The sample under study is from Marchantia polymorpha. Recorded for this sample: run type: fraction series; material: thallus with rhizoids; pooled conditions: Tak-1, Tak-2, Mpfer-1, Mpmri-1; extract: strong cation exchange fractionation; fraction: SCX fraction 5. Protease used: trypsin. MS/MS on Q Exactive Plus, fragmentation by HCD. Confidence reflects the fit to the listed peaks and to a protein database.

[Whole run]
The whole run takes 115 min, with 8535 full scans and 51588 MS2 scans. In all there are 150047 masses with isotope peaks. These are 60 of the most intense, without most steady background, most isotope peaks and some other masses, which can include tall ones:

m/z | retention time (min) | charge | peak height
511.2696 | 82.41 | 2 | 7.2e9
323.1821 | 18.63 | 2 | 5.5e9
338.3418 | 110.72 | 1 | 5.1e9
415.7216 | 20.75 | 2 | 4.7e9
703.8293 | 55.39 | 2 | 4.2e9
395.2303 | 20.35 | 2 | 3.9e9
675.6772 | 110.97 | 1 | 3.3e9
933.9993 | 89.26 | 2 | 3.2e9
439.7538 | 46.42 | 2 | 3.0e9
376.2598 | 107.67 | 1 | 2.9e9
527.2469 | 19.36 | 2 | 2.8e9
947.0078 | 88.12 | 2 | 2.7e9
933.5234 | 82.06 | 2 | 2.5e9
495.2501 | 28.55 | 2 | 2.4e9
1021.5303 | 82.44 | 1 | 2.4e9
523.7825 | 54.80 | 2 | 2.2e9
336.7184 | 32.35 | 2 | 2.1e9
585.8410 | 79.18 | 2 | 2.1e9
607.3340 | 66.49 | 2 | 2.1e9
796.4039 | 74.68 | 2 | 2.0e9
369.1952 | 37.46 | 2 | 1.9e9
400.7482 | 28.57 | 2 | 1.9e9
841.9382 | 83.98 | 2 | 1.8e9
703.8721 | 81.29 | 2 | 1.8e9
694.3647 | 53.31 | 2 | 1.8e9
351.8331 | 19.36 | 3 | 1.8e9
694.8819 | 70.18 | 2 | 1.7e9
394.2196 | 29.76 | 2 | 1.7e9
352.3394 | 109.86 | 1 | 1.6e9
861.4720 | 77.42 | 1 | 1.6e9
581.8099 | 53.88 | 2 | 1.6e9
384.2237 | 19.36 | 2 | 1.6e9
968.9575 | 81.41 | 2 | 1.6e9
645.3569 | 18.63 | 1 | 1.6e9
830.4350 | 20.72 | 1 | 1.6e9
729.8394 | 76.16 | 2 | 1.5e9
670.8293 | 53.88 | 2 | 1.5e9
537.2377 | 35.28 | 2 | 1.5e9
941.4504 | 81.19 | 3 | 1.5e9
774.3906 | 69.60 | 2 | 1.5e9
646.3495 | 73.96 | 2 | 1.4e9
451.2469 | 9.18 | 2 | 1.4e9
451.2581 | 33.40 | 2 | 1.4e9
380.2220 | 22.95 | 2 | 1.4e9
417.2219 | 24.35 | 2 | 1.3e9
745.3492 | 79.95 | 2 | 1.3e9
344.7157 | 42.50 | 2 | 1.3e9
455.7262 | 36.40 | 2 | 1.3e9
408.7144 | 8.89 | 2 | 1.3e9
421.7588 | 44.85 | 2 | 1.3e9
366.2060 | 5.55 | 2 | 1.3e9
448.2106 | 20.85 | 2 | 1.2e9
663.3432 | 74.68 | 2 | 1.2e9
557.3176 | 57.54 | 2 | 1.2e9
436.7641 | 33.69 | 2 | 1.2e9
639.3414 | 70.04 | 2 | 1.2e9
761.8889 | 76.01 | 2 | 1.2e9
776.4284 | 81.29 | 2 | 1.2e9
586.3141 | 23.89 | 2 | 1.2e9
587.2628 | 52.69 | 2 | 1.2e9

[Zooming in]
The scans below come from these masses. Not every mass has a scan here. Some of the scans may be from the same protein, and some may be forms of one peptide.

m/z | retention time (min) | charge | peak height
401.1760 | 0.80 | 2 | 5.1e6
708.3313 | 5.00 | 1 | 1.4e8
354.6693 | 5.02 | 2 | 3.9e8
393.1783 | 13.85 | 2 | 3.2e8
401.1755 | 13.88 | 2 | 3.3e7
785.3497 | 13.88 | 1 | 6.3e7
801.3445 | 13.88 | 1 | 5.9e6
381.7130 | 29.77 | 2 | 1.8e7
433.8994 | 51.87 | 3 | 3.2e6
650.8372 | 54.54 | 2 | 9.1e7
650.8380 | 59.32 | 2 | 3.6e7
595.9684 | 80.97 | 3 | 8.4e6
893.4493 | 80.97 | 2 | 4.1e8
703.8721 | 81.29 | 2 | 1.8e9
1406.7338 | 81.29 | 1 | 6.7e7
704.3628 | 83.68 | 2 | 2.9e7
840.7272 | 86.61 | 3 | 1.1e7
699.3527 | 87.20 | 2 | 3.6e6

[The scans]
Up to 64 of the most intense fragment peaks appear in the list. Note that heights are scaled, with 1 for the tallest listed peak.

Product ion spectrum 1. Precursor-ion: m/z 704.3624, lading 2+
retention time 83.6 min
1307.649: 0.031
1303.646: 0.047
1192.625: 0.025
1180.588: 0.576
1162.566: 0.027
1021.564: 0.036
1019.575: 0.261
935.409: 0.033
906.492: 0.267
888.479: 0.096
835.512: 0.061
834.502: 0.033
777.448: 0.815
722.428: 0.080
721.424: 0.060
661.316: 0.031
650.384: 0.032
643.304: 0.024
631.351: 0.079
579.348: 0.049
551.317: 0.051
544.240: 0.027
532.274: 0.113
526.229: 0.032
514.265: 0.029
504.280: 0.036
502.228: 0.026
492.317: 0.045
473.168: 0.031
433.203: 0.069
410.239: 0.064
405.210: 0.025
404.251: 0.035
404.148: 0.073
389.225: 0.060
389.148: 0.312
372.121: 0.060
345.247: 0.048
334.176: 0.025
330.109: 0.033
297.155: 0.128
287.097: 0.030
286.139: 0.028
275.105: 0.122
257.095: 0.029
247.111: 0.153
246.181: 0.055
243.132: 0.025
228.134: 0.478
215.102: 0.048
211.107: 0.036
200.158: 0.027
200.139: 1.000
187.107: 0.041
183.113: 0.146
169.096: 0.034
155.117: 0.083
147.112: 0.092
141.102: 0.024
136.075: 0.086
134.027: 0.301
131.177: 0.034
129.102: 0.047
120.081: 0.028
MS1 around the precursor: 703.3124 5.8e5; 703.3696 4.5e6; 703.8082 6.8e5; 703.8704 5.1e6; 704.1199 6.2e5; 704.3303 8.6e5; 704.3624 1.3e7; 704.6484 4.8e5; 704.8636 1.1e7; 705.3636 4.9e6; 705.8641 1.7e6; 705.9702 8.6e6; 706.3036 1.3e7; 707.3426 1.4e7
Plausible peptides:
  N[Deamidated]LC[Carbamidomethyl]LEPTSFVVK	98%
Source protein: 33 kDa subunit of oxygen evolving system of photosystem II (AXG93_4295s1910, A0A176WD99)
Marked peaks: 120.081 -> Imm-F | 129.102 -> y1-H2O | 147.112 -> y1 | 211.107 -> b2-H2O | 246.181 -> y2 | 286.139 -> internal-PTS | 334.176 -> internal-SFV | 345.247 -> y3 | 372.121 -> b3-NH3 | 389.148 -> b3 | 389.225 -> y7(2+) | 492.317 -> y4 | 502.228 -> b4 | 532.274 -> internal-PTSFV | 579.348 -> y5 | 777.448 -> y7 | 888.479 -> y8-H2O | 906.492 -> y8 | 1019.575 -> y9

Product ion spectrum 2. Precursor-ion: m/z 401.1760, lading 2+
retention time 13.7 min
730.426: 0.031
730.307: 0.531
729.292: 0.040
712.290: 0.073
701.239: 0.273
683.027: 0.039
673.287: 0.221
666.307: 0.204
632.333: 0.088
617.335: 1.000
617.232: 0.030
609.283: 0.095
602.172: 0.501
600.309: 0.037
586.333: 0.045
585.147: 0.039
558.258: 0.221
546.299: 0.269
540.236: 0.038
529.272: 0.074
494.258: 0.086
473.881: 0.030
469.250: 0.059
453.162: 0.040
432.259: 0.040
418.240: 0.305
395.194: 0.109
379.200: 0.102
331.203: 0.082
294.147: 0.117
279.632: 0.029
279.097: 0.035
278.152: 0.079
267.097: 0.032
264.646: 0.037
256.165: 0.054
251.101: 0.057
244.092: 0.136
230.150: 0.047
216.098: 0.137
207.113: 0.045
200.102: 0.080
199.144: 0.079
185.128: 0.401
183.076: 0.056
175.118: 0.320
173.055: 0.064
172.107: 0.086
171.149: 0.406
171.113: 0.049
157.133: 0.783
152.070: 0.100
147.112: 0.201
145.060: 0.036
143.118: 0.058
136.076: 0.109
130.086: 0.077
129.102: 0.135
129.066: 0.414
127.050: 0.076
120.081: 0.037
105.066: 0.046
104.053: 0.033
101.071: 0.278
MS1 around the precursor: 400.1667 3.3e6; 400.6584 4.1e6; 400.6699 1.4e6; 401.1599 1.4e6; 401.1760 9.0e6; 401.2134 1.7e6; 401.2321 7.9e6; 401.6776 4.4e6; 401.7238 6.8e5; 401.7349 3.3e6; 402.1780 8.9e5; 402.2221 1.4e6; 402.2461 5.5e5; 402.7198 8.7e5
Plausible peptides:
  AGDYTM[Oxidation]K	99%
Source protein: 33 kDa subunit of oxygen evolving system of photosystem II (AXG93_4295s1910, A0A176WD99)
Marked peaks: 101.071 -> a2 | 104.053 -> Imm-M | 129.066 -> b2 | 129.102 -> y1-H2O | 130.086 -> y1-NH3 | 136.076 -> Imm-Y | 147.112 -> y1 | 216.098 -> a3 | 230.150 -> y2-CH4SO | 244.092 -> b3 | 279.632 -> y4(2+) | 294.147 -> y2 | 395.194 -> y3 | 494.258 -> y4-CH4SO | 558.258 -> y4 | 609.283 -> y5-CH4SO | 666.307 -> y6-CH4SO | 673.287 -> y5 | 712.290 -> y6-H2O | 730.307 -> y6
Probably mixed in: ALAQSGVR (2+), giving 175.118 -> y1 | 185.128 -> b2 | 256.165 -> b3 | 418.240 -> y4 | 546.299 -> y5 | 617.335 -> y6

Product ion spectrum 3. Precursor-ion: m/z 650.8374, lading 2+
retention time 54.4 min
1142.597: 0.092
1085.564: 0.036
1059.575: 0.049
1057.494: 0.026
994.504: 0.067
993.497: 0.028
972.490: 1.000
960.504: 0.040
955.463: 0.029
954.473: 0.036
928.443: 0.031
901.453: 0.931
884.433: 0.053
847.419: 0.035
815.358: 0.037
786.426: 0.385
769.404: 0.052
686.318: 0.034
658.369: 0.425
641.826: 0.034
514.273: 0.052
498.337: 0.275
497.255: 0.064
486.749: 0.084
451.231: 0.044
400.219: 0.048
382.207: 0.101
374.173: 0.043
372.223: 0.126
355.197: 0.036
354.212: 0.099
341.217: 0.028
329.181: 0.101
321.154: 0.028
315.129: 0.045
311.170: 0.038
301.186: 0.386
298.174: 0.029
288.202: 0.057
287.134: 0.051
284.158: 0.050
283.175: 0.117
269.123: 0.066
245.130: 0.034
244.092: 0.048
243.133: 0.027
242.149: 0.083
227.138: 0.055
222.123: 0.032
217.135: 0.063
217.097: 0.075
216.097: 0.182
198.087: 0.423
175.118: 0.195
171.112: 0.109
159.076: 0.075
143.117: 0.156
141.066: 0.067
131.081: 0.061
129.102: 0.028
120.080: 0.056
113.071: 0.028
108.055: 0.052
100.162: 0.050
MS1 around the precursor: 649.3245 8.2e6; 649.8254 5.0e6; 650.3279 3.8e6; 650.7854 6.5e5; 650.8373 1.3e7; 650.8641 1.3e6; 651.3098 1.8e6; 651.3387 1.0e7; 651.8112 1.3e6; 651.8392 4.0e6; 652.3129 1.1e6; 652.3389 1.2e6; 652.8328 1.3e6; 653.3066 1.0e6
Plausible peptides:
  GTGLAN[Deamidated]QC[Carbamidomethyl]PIIR	99%
Source protein: 33 kDa subunit of oxygen evolving system of photosystem II (AXG93_4295s1910, A0A176WD99)
Marked peaks: 131.081 -> a2 | 141.066 -> b2-H2O | 143.117 -> internal-GL-CO | 159.076 -> b2 | 171.112 -> internal-GL | 175.118 -> y1 | 198.087 -> b3-H2O | 216.097 -> b3 | 242.149 -> internal-GLA | 244.092 -> internal-N[Deamidated]Q | 288.202 -> y2 | 301.186 -> a4 | 311.170 -> b4-H2O | 315.129 -> internal-AN[Deamidated]Q | 329.181 -> b4 | 372.223 -> a5 | 382.207 -> b5-H2O | 400.219 -> b5 | 451.231 -> y7(2+) | 486.749 -> y8(2+) | 498.337 -> y4 | 641.826 -> precursor-H2O(2+) | 658.369 -> y5 | 769.404 -> y6-NH3 | 786.426 -> y6 | 884.433 -> y7-NH3 | 901.453 -> y7 | 955.463 -> y8-NH3 | 972.490 -> y8 | 1085.564 -> y9 | 1142.597 -> y10

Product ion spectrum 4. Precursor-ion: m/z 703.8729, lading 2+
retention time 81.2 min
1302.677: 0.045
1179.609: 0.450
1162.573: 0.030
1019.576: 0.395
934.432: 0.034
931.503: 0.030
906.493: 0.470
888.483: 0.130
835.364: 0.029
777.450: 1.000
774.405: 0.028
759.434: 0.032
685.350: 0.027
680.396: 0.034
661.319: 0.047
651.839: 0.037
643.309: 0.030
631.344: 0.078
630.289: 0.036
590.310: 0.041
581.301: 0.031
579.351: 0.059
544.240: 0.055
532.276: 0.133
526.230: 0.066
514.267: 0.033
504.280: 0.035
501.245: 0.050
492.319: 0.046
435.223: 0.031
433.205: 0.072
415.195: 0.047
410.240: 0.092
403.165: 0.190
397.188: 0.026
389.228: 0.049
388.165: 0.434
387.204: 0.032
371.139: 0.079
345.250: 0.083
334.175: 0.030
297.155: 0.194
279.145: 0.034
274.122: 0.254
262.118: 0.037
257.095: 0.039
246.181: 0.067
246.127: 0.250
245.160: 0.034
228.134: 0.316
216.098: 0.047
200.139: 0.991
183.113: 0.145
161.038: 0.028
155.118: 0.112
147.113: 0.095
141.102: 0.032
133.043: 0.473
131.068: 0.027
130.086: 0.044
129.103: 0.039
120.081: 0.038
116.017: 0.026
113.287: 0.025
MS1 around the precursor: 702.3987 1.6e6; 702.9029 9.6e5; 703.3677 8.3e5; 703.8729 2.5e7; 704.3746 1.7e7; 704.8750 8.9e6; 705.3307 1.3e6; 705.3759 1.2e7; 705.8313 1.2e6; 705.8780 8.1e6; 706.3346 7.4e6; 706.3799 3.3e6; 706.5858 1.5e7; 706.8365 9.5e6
Relative to scan 1, the neutral mass is about 0.98 Da lighter. Recurring here: that scan's y2, y3, y4, y5, y7, y7(2+), y8 and y9. Shifted by that mass: that scan's b3 to 388.165, b4 to 501.245.
Plausible peptides:
  NLC[Carbamidomethyl]LEPTSFVVK	99%
Source protein: 33 kDa subunit of oxygen evolving system of photosystem II (AXG93_4295s1910, A0A176WD99)
Marked peaks: 120.081 -> Imm-F | 129.103 -> y1-H2O | 130.086 -> y1-NH3 | 133.043 -> Imm-C(cam) | 147.113 -> y1 | 200.139 -> a2 | 228.134 -> b2 | 246.127 -> internal-LC[Carbamidomethyl]-CO | 246.181 -> y2 | 274.122 -> internal-LC[Carbamidomethyl] | 334.175 -> internal-SFV | 345.250 -> y3 | 371.139 -> b3-NH3 | 387.204 -> internal-LC[Carbamidomethyl]L | 388.165 -> b3 | 389.228 -> y7(2+) | 403.165 -> internal-C[Carbamidomethyl]LE | 433.205 -> internal-PTSF | 435.223 -> internal-TSFV | 492.319 -> y4 | 501.245 -> b4 | 532.276 -> internal-PTSFV | 579.351 -> y5 | 581.301 -> y10-H2O(2+) | 590.310 -> y10(2+) | 630.289 -> b5 | 631.344 -> internal-PTSFVV | 680.396 -> y6 | 759.434 -> y7-H2O | 777.450 -> y7 | 888.483 -> y8-H2O | 906.493 -> y8 | 1019.576 -> y9 | 1162.573 -> y10-NH3 | 1179.609 -> y10

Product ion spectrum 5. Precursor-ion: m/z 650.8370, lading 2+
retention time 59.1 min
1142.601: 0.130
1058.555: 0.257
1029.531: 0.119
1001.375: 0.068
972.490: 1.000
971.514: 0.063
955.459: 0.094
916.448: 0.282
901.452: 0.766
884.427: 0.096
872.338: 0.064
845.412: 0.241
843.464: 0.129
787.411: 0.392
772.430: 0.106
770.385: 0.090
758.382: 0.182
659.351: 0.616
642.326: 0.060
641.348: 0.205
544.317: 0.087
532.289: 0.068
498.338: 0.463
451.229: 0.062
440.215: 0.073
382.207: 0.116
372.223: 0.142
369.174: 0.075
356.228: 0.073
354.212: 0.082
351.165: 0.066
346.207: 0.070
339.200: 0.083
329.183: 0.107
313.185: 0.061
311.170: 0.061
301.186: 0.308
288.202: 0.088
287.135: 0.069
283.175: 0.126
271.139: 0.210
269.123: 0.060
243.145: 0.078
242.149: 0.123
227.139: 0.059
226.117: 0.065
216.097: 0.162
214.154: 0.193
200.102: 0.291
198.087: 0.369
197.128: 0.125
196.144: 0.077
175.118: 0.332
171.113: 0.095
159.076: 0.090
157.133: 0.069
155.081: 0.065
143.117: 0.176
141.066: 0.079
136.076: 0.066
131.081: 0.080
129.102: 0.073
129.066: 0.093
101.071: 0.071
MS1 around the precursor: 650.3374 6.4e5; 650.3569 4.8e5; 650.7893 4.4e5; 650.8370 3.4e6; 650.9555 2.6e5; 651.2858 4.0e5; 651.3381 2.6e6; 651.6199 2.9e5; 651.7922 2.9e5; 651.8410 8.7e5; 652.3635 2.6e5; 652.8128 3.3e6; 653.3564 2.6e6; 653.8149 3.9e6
Same precursor as scan 3, but 5 min later. A modification may sit on another residue here, which would move the fragments between the two sites. Shared peaks include that scan's b4, y1, y2, y4, y7, y7(2+), y8 and y10.
Plausible peptides:
  GTGLANQ[Deamidated]C[Carbamidomethyl]PIIR	90%
Source protein: 33 kDa subunit of oxygen evolving system of photosystem II (AXG93_4295s1910, A0A176WD99)
Marked peaks: 131.081 -> a2 | 141.066 -> b2-H2O | 143.117 -> internal-GL-CO | 159.076 -> b2 | 171.113 -> internal-GL | 175.118 -> y1 | 198.087 -> b3-H2O | 216.097 -> b3 | 242.149 -> internal-GLA | 288.202 -> y2 | 301.186 -> a4 | 311.170 -> b4-H2O | 329.183 -> b4 | 382.207 -> b5-H2O | 451.229 -> y7(2+) | 498.338 -> y4 | 641.348 -> y5-NH3 | 642.326 -> precursor-NH3(2+) | 770.385 -> y6-NH3 | 787.411 -> y6 | 884.427 -> y7-NH3 | 901.452 -> y7 | 955.459 -> y8-NH3 | 972.490 -> y8 | 1142.601 -> y10

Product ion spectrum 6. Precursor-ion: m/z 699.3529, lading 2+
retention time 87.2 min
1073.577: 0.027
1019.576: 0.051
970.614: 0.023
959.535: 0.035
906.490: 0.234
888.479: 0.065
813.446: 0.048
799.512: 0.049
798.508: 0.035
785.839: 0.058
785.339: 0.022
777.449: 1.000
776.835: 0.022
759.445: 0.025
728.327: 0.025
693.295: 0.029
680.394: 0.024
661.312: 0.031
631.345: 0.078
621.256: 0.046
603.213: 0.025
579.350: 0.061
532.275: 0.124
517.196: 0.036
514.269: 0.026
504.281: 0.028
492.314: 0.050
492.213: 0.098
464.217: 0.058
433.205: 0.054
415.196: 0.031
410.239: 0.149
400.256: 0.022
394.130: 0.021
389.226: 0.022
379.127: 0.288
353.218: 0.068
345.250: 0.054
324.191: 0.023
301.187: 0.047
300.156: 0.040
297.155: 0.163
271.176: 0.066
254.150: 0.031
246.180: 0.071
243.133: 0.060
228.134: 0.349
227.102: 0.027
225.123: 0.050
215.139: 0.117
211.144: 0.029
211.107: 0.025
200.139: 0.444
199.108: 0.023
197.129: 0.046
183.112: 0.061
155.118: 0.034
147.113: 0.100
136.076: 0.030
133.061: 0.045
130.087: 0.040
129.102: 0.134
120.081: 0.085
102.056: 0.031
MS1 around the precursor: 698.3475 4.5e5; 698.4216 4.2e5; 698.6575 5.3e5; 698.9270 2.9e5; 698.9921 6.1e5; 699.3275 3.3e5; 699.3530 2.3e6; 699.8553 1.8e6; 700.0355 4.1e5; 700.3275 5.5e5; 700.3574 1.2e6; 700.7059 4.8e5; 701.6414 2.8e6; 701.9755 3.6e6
Compared with scan 4, the neutral mass is about 9.04 Da lighter. The peaks in common include that scan's y3, y4, y5, y6, y7, y7(2+), y8 and y9. Moved by the same mass: scan 4's b3 to 379.127, b4 to 492.213, b5 to 621.256.
Plausible peptides:
  NLC[Trioxidation]LEPTSFVVK	90%
Source protein: 33 kDa subunit of oxygen evolving system of photosystem II (AXG93_4295s1910, A0A176WD99)
Marked peaks: 102.056 -> Imm-E | 120.081 -> Imm-F | 129.102 -> y1-H2O | 130.087 -> y1-NH3 | 147.113 -> y1 | 199.108 -> internal-PT | 200.139 -> a2 | 211.107 -> b2-NH3 | 215.139 -> internal-LE-CO | 225.123 -> internal-LE-H2O | 227.102 -> internal-EP | 228.134 -> b2 | 243.133 -> internal-LE | 246.180 -> y2 | 345.250 -> y3 | 379.127 -> b3 | 389.226 -> y7(2+) | 394.130 -> internal-C[Trioxidation]LE | 433.205 -> internal-PTSF | 464.217 -> a4 | 492.213 -> b4 | 492.314 -> y4 | 532.275 -> internal-PTSFV | 579.350 -> y5 | 621.256 -> b5 | 631.345 -> internal-PTSFVV | 680.394 -> y6 | 759.445 -> y7-H2O | 777.449 -> y7 | 888.479 -> y8-H2O | 906.490 -> y8 | 1019.576 -> y9

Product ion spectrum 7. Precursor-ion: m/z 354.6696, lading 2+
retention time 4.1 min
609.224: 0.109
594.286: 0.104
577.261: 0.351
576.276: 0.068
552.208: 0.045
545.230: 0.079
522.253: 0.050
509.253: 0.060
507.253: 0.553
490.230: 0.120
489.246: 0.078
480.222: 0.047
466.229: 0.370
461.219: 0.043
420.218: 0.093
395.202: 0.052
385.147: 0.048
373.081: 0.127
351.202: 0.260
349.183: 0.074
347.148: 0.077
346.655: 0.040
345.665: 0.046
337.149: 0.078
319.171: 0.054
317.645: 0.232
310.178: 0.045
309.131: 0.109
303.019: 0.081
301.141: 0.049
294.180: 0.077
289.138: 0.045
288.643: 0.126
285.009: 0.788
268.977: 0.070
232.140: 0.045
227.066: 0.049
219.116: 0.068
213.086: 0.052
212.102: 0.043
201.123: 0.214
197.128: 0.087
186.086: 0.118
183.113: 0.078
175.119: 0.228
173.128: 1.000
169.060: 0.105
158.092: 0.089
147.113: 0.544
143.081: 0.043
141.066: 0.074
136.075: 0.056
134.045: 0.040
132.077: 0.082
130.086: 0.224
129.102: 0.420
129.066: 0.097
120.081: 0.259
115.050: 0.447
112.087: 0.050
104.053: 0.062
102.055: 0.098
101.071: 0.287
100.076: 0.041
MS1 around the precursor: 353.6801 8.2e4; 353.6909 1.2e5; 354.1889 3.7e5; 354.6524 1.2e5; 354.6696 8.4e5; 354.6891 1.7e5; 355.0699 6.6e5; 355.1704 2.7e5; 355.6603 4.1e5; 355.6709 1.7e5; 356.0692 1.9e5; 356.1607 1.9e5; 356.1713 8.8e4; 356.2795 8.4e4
Plausible peptides:
  GGQDGFK	99%
Source protein: 33 kDa subunit of oxygen evolving system of photosystem II (AXG93_4295s1910, A0A176WD99)
Marked peaks: 101.071 -> Imm-Q | 115.050 -> b2 | 120.081 -> Imm-F | 129.102 -> y1-H2O | 130.086 -> y1-NH3 | 147.113 -> y1 | 288.643 -> y5-H2O(2+) | 289.138 -> y5-NH3(2+) | 294.180 -> y2 | 317.645 -> y6-NH3(2+) | 345.665 -> precursor-H2O(2+) | 351.202 -> y3 | 466.229 -> y4 | 576.276 -> y5-H2O | 577.261 -> y5-NH3 | 594.286 -> y5

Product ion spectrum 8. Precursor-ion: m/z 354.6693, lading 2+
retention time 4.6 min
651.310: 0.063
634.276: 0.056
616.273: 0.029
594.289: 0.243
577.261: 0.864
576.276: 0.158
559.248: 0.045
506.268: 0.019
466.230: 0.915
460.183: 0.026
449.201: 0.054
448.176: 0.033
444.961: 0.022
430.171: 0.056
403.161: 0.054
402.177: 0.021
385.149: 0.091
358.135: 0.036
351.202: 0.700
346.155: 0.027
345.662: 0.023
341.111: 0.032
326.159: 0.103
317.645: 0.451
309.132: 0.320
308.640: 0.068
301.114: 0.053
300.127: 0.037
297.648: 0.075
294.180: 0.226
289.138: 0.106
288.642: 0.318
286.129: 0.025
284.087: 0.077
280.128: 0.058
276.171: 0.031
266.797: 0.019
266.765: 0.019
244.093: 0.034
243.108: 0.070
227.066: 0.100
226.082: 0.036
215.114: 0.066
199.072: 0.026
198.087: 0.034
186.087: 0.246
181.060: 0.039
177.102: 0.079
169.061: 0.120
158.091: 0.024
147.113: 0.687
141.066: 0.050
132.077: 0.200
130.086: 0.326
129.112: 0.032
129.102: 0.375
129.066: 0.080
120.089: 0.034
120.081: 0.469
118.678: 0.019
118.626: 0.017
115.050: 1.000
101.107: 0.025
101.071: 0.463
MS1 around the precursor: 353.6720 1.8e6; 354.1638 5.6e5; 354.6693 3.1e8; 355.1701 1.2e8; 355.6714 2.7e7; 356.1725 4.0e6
Same precursor as scan 7. Recurring here: scan 7's b2, y1, y2, y3, y4 and y5.
Plausible peptides:
  GGQDGFK	99%
Source protein: 33 kDa subunit of oxygen evolving system of photosystem II (AXG93_4295s1910, A0A176WD99)
Marked peaks: 101.071 -> Imm-Q | 101.107 -> Imm-K | 115.050 -> b2 | 120.081 -> Imm-F | 129.102 -> y1-H2O | 130.086 -> y1-NH3 | 147.113 -> y1 | 158.091 -> internal-GQ-CO | 186.087 -> internal-GQ | 215.114 -> a3 | 226.082 -> b3-NH3 | 243.108 -> b3 | 244.093 -> internal-QD | 276.171 -> y2-H2O | 288.642 -> y5-H2O(2+) | 289.138 -> y5-NH3(2+) | 294.180 -> y2 | 297.648 -> y5(2+) | 301.114 -> internal-GQD | 317.645 -> y6-NH3(2+) | 326.159 -> y6(2+) | 341.111 -> b4-NH3 | 345.662 -> precursor-H2O(2+) | 346.155 -> precursor-NH3(2+) | 351.202 -> y3 | 358.135 -> b4 | 449.201 -> y4-NH3 | 466.230 -> y4 | 576.276 -> y5-H2O | 577.261 -> y5-NH3 | 594.289 -> y5 | 651.310 -> y6

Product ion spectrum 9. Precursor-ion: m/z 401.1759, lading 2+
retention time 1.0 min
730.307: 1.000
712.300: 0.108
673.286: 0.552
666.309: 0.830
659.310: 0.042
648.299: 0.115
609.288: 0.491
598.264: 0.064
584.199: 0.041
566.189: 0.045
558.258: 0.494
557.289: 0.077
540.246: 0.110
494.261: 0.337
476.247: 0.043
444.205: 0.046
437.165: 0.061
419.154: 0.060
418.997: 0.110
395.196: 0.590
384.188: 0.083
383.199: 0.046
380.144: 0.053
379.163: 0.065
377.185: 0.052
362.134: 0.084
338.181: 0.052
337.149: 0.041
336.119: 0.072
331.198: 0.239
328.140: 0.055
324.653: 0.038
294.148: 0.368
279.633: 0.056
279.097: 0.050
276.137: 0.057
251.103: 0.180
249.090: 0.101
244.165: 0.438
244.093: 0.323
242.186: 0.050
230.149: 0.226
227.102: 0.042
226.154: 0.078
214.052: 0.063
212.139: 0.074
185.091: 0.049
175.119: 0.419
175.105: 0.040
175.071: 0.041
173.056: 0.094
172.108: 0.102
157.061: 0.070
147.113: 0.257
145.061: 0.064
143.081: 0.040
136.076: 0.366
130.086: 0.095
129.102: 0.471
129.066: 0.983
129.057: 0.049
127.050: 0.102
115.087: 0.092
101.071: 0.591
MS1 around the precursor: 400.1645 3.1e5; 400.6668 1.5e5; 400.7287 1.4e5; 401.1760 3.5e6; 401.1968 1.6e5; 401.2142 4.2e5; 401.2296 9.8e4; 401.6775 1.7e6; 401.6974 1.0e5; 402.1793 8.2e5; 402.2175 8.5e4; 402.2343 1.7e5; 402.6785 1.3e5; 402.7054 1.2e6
Same precursor as scan 2, but 13 min earlier. Recurring here: that scan's b3, y1, y2, y3, y4, y4(2+), y5 and y6.
Plausible peptides:
  AGDYTM[Oxidation]K	99%
Source protein: 33 kDa subunit of oxygen evolving system of photosystem II (AXG93_4295s1910, A0A176WD99)
Marked peaks: 101.071 -> a2 | 129.066 -> b2 | 129.102 -> y1-H2O | 130.086 -> y1-NH3 | 136.076 -> Imm-Y | 145.061 -> internal-GD-CO | 147.113 -> y1 | 173.056 -> internal-GD | 230.149 -> y2-CH4SO | 244.093 -> b3 | 249.090 -> internal-TM[Oxidation] | 251.103 -> internal-DY-CO | 276.137 -> y2-H2O | 279.097 -> internal-DY | 279.633 -> y4(2+) | 294.148 -> y2 | 328.140 -> y5-H2O(2+) | 331.198 -> y3-CH4SO | 336.119 -> internal-GDY | 337.149 -> y5(2+) | 362.134 -> internal-DYT-H2O | 377.185 -> y3-H2O | 380.144 -> internal-DYT | 395.196 -> y3 | 437.165 -> internal-GDYT | 494.261 -> y4-CH4SO | 540.246 -> y4-H2O | 558.258 -> y4 | 609.288 -> y5-CH4SO | 666.309 -> y6-CH4SO | 673.286 -> y5 | 712.300 -> y6-H2O | 730.307 -> y6

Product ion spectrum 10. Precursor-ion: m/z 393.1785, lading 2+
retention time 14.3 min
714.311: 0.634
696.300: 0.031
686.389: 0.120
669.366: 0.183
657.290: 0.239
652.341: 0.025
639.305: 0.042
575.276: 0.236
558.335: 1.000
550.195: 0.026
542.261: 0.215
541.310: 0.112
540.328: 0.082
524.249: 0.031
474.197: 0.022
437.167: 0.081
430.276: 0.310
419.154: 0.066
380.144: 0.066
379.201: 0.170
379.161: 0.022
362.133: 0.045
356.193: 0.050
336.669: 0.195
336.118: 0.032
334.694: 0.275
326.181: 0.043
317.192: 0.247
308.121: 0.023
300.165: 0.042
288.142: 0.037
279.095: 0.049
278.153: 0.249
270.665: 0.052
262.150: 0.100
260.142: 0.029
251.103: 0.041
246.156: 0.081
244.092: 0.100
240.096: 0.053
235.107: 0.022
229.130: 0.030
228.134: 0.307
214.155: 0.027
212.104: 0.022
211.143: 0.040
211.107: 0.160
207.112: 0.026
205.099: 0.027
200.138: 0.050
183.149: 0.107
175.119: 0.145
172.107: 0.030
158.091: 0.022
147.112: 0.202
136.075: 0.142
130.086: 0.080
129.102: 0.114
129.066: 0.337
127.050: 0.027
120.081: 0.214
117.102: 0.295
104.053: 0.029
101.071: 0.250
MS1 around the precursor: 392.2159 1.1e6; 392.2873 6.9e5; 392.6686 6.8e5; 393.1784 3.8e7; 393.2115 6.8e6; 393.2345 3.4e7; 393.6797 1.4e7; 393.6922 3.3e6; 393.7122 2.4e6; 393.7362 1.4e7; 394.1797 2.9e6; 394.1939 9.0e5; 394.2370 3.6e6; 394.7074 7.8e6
Against scan 9, this peptide measures about 15.99 Da lighter. The peaks in common include scan 9's b2, b3 and y1. Shifted by that mass: scan 9's y2 to 278.153, y3 to 379.201, y4 to 542.261, y5 to 657.290, y6 to 714.311.
Plausible peptides:
  AGDYTMK	99%
Source protein: 33 kDa subunit of oxygen evolving system of photosystem II (AXG93_4295s1910, A0A176WD99)
Marked peaks: 101.071 -> a2 | 104.053 -> Imm-M | 129.066 -> b2 | 129.102 -> y1-H2O | 130.086 -> y1-NH3 | 136.075 -> Imm-Y | 147.112 -> y1 | 244.092 -> b3 | 260.142 -> y2-H2O | 278.153 -> y2 | 336.118 -> internal-GDY | 362.133 -> internal-DYT-H2O | 379.201 -> y3 | 380.144 -> internal-DYT | 437.167 -> internal-GDYT | 524.249 -> y4-H2O | 542.261 -> y4 | 657.290 -> y5 | 696.300 -> y6-H2O | 714.311 -> y6
Probably mixed in: VQQIAAR (2+), giving 175.119 -> y1 | 228.134 -> b2 | 246.156 -> y2 | 317.192 -> y3 | 356.193 -> b3 | 430.276 -> y4 | 558.335 -> y5 | 686.389 -> y6

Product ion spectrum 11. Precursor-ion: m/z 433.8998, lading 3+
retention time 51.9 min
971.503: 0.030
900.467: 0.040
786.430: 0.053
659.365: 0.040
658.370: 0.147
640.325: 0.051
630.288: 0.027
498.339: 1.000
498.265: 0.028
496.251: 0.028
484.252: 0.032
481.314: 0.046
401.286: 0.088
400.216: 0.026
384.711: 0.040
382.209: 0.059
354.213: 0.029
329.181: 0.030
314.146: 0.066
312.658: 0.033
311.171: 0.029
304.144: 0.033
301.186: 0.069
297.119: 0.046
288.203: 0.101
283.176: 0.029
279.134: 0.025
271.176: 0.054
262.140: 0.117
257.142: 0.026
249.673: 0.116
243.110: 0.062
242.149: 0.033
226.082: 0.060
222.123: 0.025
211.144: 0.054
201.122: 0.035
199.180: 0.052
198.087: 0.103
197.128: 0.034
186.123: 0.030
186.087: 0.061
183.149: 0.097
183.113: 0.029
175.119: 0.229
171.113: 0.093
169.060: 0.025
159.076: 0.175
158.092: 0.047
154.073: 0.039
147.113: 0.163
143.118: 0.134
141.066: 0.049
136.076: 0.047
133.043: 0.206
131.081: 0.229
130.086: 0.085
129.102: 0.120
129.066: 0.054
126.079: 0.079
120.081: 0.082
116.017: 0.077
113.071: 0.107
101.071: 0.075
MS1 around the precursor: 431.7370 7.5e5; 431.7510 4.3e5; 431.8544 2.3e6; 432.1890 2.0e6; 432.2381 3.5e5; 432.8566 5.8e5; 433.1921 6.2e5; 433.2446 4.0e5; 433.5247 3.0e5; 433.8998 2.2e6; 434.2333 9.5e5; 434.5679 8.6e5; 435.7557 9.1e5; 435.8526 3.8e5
Relative to scan 5, the neutral mass is about 0.98 Da lighter. Recurring here: scan 5's b2, b4, y1, y2 and y4. Moved by the same mass: scan 5's y6 to 786.430, y7 to 900.467, y8 to 971.503.
Plausible peptides:
  GTGLANQC[Carbamidomethyl]PIIR	99%
Source protein: 33 kDa subunit of oxygen evolving system of photosystem II (AXG93_4295s1910, A0A176WD99)
Marked peaks: 101.071 -> Imm-Q | 131.081 -> a2 | 133.043 -> Imm-C(cam) | 141.066 -> b2-H2O | 143.118 -> internal-GL-CO | 158.092 -> y1-NH3 | 159.076 -> b2 | 171.113 -> internal-GL | 175.119 -> y1 | 183.149 -> internal-PI-CO | 186.087 -> internal-AN | 198.087 -> b3-H2O | 211.144 -> internal-PI | 242.149 -> internal-GLA | 243.110 -> internal-NQ | 249.673 -> y4(2+) | 271.176 -> y2-NH3 | 288.203 -> y2 | 301.186 -> a4 | 311.171 -> b4-H2O | 314.146 -> internal-ANQ | 329.181 -> b4 | 382.209 -> b5-H2O | 400.216 -> b5 | 401.286 -> y3 | 481.314 -> y4-NH3 | 496.251 -> b6-H2O | 498.339 -> y4 | 658.370 -> y5 | 786.430 -> y6 | 900.467 -> y7 | 971.503 -> y8

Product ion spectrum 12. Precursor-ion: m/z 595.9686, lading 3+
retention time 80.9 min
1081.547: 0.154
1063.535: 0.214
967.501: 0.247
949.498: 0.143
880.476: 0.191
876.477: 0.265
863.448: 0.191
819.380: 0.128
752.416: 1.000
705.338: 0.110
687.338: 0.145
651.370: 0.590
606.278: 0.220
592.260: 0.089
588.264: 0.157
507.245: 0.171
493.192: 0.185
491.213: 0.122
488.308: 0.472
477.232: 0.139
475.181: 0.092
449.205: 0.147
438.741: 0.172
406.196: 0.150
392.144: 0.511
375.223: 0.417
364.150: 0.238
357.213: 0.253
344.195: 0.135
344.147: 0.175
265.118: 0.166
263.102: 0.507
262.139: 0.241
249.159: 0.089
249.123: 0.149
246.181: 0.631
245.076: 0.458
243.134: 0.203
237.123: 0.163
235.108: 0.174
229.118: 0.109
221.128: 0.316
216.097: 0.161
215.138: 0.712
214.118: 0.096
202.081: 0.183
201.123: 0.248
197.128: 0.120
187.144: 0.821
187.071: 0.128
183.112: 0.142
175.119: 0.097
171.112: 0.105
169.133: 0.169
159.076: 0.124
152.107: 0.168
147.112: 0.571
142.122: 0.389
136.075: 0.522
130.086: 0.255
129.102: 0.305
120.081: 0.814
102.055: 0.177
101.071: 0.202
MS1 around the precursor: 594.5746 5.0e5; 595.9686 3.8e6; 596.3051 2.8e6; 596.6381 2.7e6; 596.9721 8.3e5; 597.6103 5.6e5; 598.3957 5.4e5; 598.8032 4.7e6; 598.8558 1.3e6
Plausible peptides:
  LTFDEVNSQTYLEVK	99%
Source protein: 33 kDa subunit of oxygen evolving system of photosystem II (AXG93_4295s1910, A0A176WD99)
Marked peaks: 101.071 -> Imm-Q | 102.055 -> Imm-E | 120.081 -> Imm-F | 129.102 -> y1-H2O | 130.086 -> y1-NH3 | 136.075 -> Imm-Y | 147.112 -> y1 | 187.144 -> a2 | 197.128 -> b2-H2O | 201.123 -> internal-EV-CO | 202.081 -> internal-NS | 214.118 -> internal-VN | 215.138 -> b2 | 216.097 -> internal-SQ | 221.128 -> internal-TF-CO | 229.118 -> internal-EV | 235.108 -> internal-FD-CO | 237.123 -> internal-TY-CO | 243.134 -> internal-LE | 245.076 -> internal-DE | 246.181 -> y2 | 249.123 -> internal-TF | 263.102 -> internal-FD | 265.118 -> internal-TY | 344.147 -> internal-DEV | 344.195 -> b3-H2O | 357.213 -> y3-H2O | 364.150 -> internal-TFD | 375.223 -> y3 | 392.144 -> internal-FDE | 406.196 -> internal-YLE | 477.232 -> b4 | 488.308 -> y4 | 491.213 -> internal-FDEV | 493.192 -> internal-TFDE | 507.245 -> internal-TYLE | 588.264 -> b5-H2O | 606.278 -> b5 | 651.370 -> y5 | 687.338 -> b6-H2O | 705.338 -> b6 | 752.416 -> y6 | 819.380 -> b7 | 863.448 -> y7-NH3 | 880.476 -> y7 | 949.498 -> y8-H2O | 967.501 -> y8 | 1063.535 -> y9-H2O | 1081.547 -> y9

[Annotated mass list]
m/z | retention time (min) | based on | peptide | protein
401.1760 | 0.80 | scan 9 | AGDYTM[Oxidation]K | 33 kDa subunit of oxygen evolving system of photosystem II (A0A176WD99)
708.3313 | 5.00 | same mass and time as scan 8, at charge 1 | GGQDGFK | 33 kDa subunit of oxygen evolving system of photosystem II (A0A176WD99)
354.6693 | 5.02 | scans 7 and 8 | GGQDGFK | 33 kDa subunit of oxygen evolving system of photosystem II (A0A176WD99)
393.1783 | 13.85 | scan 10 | AGDYTMK | 33 kDa subunit of oxygen evolving system of photosystem II (A0A176WD99)
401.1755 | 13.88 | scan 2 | AGDYTM[Oxidation]K | 33 kDa subunit of oxygen evolving system of photosystem II (A0A176WD99)
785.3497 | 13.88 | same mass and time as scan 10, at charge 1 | AGDYTMK | 33 kDa subunit of oxygen evolving system of photosystem II (A0A176WD99)
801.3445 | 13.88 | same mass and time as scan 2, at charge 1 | AGDYTM[Oxidation]K | 33 kDa subunit of oxygen evolving system of photosystem II (A0A176WD99)
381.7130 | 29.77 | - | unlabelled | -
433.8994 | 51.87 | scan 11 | GTGLANQC[Carbamidomethyl]PIIR | 33 kDa subunit of oxygen evolving system of photosystem II (A0A176WD99)
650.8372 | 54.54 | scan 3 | GTGLAN[Deamidated]QC[Carbamidomethyl]PIIR | 33 kDa subunit of oxygen evolving system of photosystem II (A0A176WD99)
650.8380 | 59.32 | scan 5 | GTGLANQ[Deamidated]C[Carbamidomethyl]PIIR | 33 kDa subunit of oxygen evolving system of photosystem II (A0A176WD99)
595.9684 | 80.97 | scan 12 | LTFDEVNSQTYLEVK | 33 kDa subunit of oxygen evolving system of photosystem II (A0A176WD99)
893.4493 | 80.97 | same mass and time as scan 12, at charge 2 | LTFDEVNSQTYLEVK | 33 kDa subunit of oxygen evolving system of photosystem II (A0A176WD99)
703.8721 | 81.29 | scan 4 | NLC[Carbamidomethyl]LEPTSFVVK | 33 kDa subunit of oxygen evolving system of photosystem II (A0A176WD99)
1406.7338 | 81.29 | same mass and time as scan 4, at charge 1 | NLC[Carbamidomethyl]LEPTSFVVK | 33 kDa subunit of oxygen evolving system of photosystem II (A0A176WD99)
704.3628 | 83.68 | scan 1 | N[Deamidated]LC[Carbamidomethyl]LEPTSFVVK | 33 kDa subunit of oxygen evolving system of photosystem II (A0A176WD99)
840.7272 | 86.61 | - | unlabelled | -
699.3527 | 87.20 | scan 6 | NLC[Trioxidation]LEPTSFVVK | 33 kDa subunit of oxygen evolving system of photosystem II (A0A176WD99)

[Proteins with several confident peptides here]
- Scans 1, 2, 3, 4, 5, 6, 7, 8, 9, 10, 11 and 12: 5 peptides of 33 kDa subunit of oxygen evolving system of photosystem II (AXG93_4295s1910, A0A176WD99). These scans cover residues 89-122 and 125-143 of its 329 residues.